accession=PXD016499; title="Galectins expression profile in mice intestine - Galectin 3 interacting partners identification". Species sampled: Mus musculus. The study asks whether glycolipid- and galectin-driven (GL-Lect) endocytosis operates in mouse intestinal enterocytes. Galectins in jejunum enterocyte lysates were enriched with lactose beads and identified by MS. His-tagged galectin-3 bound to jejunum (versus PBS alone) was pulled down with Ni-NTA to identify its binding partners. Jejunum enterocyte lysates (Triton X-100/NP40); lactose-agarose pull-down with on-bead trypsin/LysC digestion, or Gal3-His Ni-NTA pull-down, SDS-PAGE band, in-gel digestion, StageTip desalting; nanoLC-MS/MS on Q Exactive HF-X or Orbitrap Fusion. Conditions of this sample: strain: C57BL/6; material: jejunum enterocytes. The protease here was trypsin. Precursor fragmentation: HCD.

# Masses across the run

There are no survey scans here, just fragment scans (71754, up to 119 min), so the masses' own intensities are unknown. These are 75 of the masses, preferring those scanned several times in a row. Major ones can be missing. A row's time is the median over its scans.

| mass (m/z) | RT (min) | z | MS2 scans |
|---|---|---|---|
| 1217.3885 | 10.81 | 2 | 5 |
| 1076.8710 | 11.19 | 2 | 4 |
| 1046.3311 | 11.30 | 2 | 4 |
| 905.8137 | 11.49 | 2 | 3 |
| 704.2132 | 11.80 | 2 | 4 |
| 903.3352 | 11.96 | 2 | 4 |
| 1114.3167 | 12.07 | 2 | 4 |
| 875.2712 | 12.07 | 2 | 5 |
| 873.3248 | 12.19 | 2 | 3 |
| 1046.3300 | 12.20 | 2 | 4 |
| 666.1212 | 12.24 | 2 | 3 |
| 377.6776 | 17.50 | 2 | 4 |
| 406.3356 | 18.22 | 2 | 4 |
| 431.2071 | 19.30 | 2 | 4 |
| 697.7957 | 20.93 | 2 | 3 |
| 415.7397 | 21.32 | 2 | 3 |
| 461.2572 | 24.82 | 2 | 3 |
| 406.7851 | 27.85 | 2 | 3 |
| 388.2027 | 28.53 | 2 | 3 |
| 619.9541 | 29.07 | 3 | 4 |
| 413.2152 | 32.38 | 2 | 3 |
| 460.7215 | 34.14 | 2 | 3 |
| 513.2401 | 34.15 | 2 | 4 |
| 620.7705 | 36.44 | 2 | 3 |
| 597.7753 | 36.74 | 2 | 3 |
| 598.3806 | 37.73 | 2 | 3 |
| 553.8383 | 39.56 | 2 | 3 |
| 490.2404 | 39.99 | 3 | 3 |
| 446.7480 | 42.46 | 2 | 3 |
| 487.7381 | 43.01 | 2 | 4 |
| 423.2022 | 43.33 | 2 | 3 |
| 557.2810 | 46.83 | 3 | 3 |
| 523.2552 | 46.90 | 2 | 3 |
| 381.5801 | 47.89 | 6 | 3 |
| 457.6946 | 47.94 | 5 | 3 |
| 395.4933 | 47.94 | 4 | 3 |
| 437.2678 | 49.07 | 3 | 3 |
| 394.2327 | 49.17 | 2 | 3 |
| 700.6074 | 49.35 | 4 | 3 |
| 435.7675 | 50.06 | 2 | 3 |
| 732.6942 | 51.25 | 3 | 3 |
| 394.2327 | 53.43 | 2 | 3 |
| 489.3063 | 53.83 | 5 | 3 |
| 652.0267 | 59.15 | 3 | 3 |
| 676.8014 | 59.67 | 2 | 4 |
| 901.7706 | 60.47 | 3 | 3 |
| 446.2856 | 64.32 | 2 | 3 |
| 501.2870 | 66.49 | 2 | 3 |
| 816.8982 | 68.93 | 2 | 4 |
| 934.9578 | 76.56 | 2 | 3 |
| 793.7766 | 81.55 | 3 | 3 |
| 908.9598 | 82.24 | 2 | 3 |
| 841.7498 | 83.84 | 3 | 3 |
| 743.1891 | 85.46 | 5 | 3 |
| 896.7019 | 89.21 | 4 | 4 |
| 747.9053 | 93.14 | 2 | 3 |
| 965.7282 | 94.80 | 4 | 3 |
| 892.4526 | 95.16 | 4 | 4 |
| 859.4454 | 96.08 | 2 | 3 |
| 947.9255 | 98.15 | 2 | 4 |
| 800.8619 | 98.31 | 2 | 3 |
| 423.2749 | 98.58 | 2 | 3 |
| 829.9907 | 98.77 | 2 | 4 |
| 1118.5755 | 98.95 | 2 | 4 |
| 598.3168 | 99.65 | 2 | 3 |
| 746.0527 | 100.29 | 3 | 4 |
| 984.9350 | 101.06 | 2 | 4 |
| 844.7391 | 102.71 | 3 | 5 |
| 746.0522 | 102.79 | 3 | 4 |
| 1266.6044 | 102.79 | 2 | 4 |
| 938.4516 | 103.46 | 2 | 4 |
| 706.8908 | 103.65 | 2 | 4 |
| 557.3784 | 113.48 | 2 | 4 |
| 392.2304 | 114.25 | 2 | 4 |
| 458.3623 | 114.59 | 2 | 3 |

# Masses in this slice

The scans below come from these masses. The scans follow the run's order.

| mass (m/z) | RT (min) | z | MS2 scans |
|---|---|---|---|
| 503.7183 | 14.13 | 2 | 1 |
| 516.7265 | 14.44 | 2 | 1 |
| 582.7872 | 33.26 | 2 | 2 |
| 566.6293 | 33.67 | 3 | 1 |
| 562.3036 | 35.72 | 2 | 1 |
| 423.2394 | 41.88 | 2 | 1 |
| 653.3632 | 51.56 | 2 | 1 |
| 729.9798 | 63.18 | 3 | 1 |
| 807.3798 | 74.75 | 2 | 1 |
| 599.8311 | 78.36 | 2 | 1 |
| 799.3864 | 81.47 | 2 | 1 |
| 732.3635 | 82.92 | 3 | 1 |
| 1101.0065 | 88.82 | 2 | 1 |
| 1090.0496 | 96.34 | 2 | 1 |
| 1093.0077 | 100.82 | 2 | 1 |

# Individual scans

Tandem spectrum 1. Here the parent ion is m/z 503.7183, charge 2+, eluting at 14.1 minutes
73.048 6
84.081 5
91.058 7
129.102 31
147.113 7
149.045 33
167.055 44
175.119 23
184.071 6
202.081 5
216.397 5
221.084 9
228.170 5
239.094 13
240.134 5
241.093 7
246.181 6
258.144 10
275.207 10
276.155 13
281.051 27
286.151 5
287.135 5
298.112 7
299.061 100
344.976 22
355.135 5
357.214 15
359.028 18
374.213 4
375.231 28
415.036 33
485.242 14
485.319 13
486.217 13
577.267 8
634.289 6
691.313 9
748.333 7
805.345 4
First choice: GGSGGGGGGSSGGR
How sure: 90%
Ion assignments:
m/z 175.119: y1
m/z 691.313: y9
m/z 577.267: y7
m/z 241.093: b4-18
m/z 748.333: y10
m/z 298.112: b5-18
m/z 634.289: y8
m/z 184.071: b3-18
m/z 202.081: b3
m/z 355.135: b6-18
m/z 805.345: y11

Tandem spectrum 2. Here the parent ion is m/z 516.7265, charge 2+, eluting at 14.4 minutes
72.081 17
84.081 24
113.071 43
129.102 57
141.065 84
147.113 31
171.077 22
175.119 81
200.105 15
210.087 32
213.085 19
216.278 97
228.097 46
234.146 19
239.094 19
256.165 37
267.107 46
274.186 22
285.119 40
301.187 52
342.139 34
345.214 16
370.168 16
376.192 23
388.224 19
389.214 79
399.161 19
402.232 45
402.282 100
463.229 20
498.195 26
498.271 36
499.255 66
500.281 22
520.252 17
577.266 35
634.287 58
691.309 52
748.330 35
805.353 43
Compared with scan 1, the neutral mass is about 26.02 Da heavier. Shared peaks include scan 1's y1, y7, y8, y9, y10 and y11. Shifted by that mass: that scan's b3 to 228.097.
First choice: (+26.02)-GGSGGGGGGSSGGR
How sure: 90%
Ion assignments:
m/z 141.065: b2
m/z 175.119: y1
m/z 634.287: y8
m/z 691.309: y9
m/z 267.107: b4-18
m/z 228.097: b3
m/z 805.353: y11
m/z 113.071: a2
m/z 285.119: b4
m/z 748.330: y10
m/z 577.266: y7
m/z 342.139: b5
m/z 210.087: b3-18
m/z 376.192: y4
m/z 463.229: y5
m/z 399.161: b6
m/z 200.105: a3

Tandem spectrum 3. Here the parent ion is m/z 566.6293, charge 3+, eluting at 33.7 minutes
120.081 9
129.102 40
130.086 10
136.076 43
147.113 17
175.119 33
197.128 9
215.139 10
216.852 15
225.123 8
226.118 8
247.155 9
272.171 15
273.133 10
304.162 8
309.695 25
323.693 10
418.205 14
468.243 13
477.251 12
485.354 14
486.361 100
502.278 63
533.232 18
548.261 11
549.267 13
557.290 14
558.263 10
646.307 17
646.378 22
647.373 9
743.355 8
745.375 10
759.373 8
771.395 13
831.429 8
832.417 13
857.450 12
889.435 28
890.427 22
First choice: GVVRPHYGSVLDNER
How sure: 99%
Ion assignments:
m/z 136.076: Imm-Y
m/z 129.102: a2
m/z 175.119: y1
m/z 889.435: y8
m/z 646.378: b6
m/z 533.232: y4
m/z 418.205: y3
m/z 468.243: b9-18(2+)
m/z 771.395: y13(2+)
m/z 832.417: y7
m/z 477.251: b9(2+)
m/z 323.693: b6(2+)
m/z 304.162: y2

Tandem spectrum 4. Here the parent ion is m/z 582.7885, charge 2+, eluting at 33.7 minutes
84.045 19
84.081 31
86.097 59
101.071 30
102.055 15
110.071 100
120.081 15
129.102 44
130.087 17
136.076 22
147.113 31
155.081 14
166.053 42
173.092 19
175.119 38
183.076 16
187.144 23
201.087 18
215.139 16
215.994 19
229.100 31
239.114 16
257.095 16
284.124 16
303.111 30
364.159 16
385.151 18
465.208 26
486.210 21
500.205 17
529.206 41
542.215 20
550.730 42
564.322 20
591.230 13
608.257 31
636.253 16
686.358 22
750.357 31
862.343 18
First choice: EATLNNSLM(+15.99)R
How sure: 90%
Ion assignments:
m/z 86.097: Imm-L/I
m/z 175.119: y1
m/z 750.357: y6
m/z 686.358: y6-64
m/z 84.045: Imm-E-18
m/z 173.092: a2
m/z 201.087: b2
m/z 284.124: b3-18
m/z 183.076: b2-18
m/z 102.055: a1

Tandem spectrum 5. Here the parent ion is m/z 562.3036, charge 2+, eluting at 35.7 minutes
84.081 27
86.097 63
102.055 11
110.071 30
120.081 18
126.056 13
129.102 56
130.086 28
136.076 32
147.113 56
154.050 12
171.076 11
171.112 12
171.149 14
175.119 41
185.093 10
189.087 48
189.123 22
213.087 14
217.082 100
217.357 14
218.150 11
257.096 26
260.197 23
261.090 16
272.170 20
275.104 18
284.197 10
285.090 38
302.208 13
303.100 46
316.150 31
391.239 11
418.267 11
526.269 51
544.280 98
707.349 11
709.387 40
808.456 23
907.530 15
First choice: SEVVYQTVAK
How sure: 99%
Ion assignments:
m/z 217.082: b2
m/z 147.113: y1
m/z 129.102: y1-18
m/z 189.087: a2
m/z 709.387: y6
m/z 136.076: Imm-Y
m/z 316.150: b3
m/z 130.086: y1-17
m/z 84.081: Imm-K-17
m/z 808.456: y7
m/z 907.530: y8
m/z 218.150: y2
m/z 418.267: y4
m/z 102.055: Imm-E

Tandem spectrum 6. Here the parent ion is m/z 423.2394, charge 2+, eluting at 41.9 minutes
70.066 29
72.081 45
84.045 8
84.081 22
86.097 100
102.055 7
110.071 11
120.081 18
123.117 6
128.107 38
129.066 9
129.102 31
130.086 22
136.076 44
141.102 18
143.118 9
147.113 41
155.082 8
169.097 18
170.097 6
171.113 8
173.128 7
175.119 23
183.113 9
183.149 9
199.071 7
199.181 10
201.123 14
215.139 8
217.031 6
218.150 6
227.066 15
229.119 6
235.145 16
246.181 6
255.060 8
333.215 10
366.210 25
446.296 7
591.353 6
First choice: (+42.01)-NSGVISVK
How sure: 80%
Alternative assignments: another sequence or form, 20%
Ion assignments:
m/z 86.097: Imm-L/I
m/z 72.081: Imm-V
m/z 147.113: y1
m/z 129.102: y1-18
m/z 84.081: Imm-K-17
m/z 130.086: y1-17
m/z 227.066: b2-17
m/z 333.215: y3
m/z 129.066: a1
m/z 215.139: y4-17(2+)
m/z 446.296: y4
m/z 246.181: y2

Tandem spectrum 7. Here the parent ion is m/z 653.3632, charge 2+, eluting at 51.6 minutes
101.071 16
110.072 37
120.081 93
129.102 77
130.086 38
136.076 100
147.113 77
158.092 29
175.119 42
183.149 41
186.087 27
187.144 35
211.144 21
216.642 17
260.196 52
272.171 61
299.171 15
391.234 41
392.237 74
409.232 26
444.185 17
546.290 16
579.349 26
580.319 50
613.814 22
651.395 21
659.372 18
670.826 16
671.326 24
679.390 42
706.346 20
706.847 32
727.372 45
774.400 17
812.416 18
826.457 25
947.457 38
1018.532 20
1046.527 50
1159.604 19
First choice: no reliable match

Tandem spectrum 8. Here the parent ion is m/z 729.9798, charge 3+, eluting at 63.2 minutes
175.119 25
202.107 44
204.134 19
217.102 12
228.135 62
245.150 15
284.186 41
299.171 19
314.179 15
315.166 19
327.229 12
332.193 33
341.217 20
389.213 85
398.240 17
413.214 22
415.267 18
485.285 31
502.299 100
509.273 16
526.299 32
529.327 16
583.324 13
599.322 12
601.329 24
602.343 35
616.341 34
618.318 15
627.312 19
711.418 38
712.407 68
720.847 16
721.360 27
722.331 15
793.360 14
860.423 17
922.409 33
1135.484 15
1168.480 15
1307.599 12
First choice: YRLEC(+57.02)AEMDC(+57.02)EEGWALR
How sure: 99%
Ion assignments:
m/z 602.343: y5
m/z 922.409: b7
m/z 175.119: y1
m/z 860.423: y7
m/z 1168.480: b9
m/z 1135.484: y9
m/z 722.331: b5
m/z 793.360: b6

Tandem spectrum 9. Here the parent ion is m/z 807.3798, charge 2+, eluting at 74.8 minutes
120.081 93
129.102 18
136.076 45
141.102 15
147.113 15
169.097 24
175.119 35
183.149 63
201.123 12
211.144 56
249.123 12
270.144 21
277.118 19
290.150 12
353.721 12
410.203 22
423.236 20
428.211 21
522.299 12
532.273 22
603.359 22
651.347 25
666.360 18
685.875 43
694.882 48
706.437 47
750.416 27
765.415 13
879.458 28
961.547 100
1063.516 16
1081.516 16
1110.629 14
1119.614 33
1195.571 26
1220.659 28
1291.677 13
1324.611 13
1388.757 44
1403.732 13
First choice: AAFENW(+15.99)EVEVTFR
How sure: 75%
Alternative assignments: another sequence or form, 25%
Ion assignments:
m/z 120.081: Imm-F
m/z 175.119: y1
m/z 879.458: y7
m/z 750.416: y6
m/z 1195.571: y9
m/z 651.347: y5
m/z 423.236: y3
m/z 1063.516: y8-18
m/z 1324.611: y10
m/z 522.299: y4
m/z 290.150: b3

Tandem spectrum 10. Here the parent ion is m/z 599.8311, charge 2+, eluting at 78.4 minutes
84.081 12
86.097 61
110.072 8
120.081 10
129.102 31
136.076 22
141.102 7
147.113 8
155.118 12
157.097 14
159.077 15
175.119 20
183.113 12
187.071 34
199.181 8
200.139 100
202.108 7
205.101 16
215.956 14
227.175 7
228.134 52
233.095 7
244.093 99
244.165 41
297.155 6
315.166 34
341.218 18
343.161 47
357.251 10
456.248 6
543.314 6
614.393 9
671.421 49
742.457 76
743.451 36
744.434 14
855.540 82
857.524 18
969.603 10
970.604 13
First choice: TMYLLGYIPK
How sure: 90%
Ion assignments:
m/z 86.097: Imm-L/I
m/z 244.165: y2
m/z 129.102: y1-18
m/z 136.076: Imm-Y
m/z 205.101: a2
m/z 84.081: Imm-K-17
m/z 357.251: y3
m/z 147.113: y1
m/z 233.095: b2
Apparently also in the isolation window: DAGVIAGLNVLR, charge 2, m/z 599.35; its peaks: y1 175.119, b2 187.071, b3 244.093, b4 343.161, b5 456.248, y6 671.421, y7 742.457, y8 855.540

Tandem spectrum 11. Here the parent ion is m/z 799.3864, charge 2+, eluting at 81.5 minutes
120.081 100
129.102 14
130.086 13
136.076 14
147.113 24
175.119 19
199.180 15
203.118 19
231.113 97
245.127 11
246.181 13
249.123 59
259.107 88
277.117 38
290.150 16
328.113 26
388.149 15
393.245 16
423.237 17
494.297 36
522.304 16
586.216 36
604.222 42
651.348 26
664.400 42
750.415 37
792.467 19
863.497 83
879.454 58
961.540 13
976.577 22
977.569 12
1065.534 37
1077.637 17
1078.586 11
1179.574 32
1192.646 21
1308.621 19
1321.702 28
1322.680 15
First choice: AAFENWEVEVTFR
How sure: 99%
Ion assignments:
m/z 120.081: Imm-F
m/z 879.454: y7
m/z 1065.534: y8
m/z 750.415: y6
m/z 1179.574: y9
m/z 651.348: y5
m/z 175.119: y1
m/z 1308.621: y10
m/z 423.237: y3
m/z 522.304: y4
m/z 290.150: b3

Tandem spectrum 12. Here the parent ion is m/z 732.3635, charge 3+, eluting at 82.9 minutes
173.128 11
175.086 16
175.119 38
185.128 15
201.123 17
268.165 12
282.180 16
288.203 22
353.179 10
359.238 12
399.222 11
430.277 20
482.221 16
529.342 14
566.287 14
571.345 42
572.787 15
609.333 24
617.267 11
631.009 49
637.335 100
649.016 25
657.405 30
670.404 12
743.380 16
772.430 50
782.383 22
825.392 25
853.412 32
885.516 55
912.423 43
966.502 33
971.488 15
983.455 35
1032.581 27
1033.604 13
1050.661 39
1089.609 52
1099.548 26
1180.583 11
First choice: LPQLVDM(+15.99)SAQIASGMAYVER
How sure: 90%
Ion assignments:
m/z 637.335: y5
m/z 912.423: y8
m/z 175.119: y1
m/z 983.455: y9
m/z 1099.548: b10
m/z 825.392: y7
m/z 971.488: b9
m/z 566.287: y4
Apparently also in the isolation window: GNWGYLDQVAALR, charge 2, m/z 731.88; its peaks: y2 288.203, y3 359.238, y4 430.277, y5 529.342, y6 657.405, y7 772.430, y8 885.516

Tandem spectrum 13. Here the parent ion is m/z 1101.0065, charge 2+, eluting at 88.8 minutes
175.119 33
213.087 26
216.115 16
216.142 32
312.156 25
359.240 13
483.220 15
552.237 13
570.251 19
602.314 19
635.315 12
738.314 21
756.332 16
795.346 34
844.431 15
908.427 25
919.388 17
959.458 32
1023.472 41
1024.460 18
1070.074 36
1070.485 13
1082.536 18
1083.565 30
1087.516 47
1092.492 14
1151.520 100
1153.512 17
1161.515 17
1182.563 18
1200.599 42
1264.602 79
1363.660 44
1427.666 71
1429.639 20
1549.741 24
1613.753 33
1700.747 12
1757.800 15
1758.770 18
First choice: ETVNGSWYIQDLC(+57.02)EM(+15.99)LAR
How sure: 99%
Ion assignments:
m/z 1151.520: y9
m/z 1264.602: y10
m/z 1427.666: y11
m/z 1087.516: y9-64
m/z 1363.660: y11-64
m/z 1200.599: y10-64
m/z 1023.472: y8
m/z 795.346: y6
m/z 175.119: y1
m/z 1613.753: y12
m/z 959.458: y8-64
m/z 213.087: b2-18
m/z 908.427: y7
m/z 312.156: b3-18
m/z 1549.741: y12-64
m/z 570.251: b6-18
m/z 919.388: b8-18
m/z 1161.515: b10-17
m/z 756.332: b7-18
m/z 1757.800: y14
m/z 483.220: b5-18
m/z 844.431: y7-64
m/z 1092.492: precursor-17(2+)
m/z 359.240: y3
m/z 635.315: y5

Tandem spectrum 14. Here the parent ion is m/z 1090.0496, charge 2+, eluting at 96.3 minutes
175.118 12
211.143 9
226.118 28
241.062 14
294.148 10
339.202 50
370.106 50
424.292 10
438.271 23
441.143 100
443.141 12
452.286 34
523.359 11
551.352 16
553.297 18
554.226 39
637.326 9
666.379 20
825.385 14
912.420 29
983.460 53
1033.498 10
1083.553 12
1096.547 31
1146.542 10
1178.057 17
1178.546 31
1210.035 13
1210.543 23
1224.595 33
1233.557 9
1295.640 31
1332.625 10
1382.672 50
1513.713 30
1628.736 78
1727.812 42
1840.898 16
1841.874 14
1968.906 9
Relative to scan 12, this peptide measures about 15.98 Da lighter. Recurring here: that scan's y1, y5, y7, y8 and y9. Moved by the same mass: that scan's b10 to 1083.553.
First choice: LPQLVDMSAQIASGMAYVER
How sure: 99%
Ion assignments:
m/z 1628.736: y15
m/z 983.460: y9
m/z 1382.672: y13
m/z 339.202: b3
m/z 1727.812: y16
m/z 452.286: b4
m/z 1224.595: y11
m/z 1295.640: y12
m/z 1096.547: y10
m/z 1513.713: y14
m/z 912.420: y8
m/z 226.118: internal PQ
m/z 438.271: internal PQLV
m/z 666.379: b6
m/z 553.297: internal PQLVD
m/z 551.352: b5
m/z 1840.898: y17
m/z 825.385: y7
m/z 175.118: y1
m/z 1083.553: b10
m/z 523.359: a5
m/z 424.292: a4
m/z 1033.498: y19(2+)
m/z 211.143: b2
m/z 637.326: y5

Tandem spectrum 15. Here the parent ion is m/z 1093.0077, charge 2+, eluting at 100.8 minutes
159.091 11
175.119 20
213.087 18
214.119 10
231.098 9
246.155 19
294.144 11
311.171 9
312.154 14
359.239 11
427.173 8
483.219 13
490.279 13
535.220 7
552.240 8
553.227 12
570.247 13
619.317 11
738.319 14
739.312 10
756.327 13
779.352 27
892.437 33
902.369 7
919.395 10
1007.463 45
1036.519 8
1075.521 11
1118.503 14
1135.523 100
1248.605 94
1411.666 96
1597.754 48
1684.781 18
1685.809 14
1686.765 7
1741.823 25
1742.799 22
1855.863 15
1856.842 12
Compared with scan 13, this peptide measures about 16.00 Da lighter. Recurring here: scan 13's y1 and y3. Moved by the same mass: that scan's y5 to 619.317, y6 to 779.352, y7 to 892.437, y8 to 1007.463, y9 to 1135.523.
First choice: ETVNGSWYIQDLC(+57.02)EMLAR
How sure: 99%
Ion assignments:
m/z 1135.523: y9
m/z 1411.666: y11
m/z 1248.605: y10
m/z 1597.754: y12
m/z 1007.463: y8
m/z 892.437: y7
m/z 779.352: y6
m/z 175.119: y1
m/z 246.155: y2
m/z 213.087: b2-18
m/z 1684.781: y13
m/z 1855.863: y15
m/z 1118.503: y9-17
m/z 312.154: b3-18
m/z 490.279: y4
m/z 483.219: b5-18
m/z 756.327: b7-18
m/z 570.247: b6-18
m/z 619.317: y5
m/z 359.239: y3
m/z 159.091: Imm-W
m/z 214.119: internal VN
m/z 919.395: b8-18
m/z 231.098: b2

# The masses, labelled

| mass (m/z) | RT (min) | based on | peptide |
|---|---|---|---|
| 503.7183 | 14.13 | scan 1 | GGSGGGGGGSSGGR |
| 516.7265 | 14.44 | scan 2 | (+26.02)-GGSGGGGGGSSGGR |
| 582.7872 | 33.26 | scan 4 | EATLNNSLM(+15.99)R |
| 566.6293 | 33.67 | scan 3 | GVVRPHYGSVLDNER |
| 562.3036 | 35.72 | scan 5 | SEVVYQTVAK |
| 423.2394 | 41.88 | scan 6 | (+42.01)-NSGVISVK (uncertain) |
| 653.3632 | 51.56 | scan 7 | not assigned |
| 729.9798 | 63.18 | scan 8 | YRLEC(+57.02)AEMDC(+57.02)EEGWALR |
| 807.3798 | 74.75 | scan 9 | AAFENW(+15.99)EVEVTFR (uncertain) |
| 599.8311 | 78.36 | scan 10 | TMYLLGYIPK |
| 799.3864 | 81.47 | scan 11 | AAFENWEVEVTFR |
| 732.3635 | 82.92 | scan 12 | LPQLVDM(+15.99)SAQIASGMAYVER |
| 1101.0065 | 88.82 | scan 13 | ETVNGSWYIQDLC(+57.02)EM(+15.99)LAR |
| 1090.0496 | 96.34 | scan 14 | LPQLVDMSAQIASGMAYVER |
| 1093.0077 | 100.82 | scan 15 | ETVNGSWYIQDLC(+57.02)EMLAR |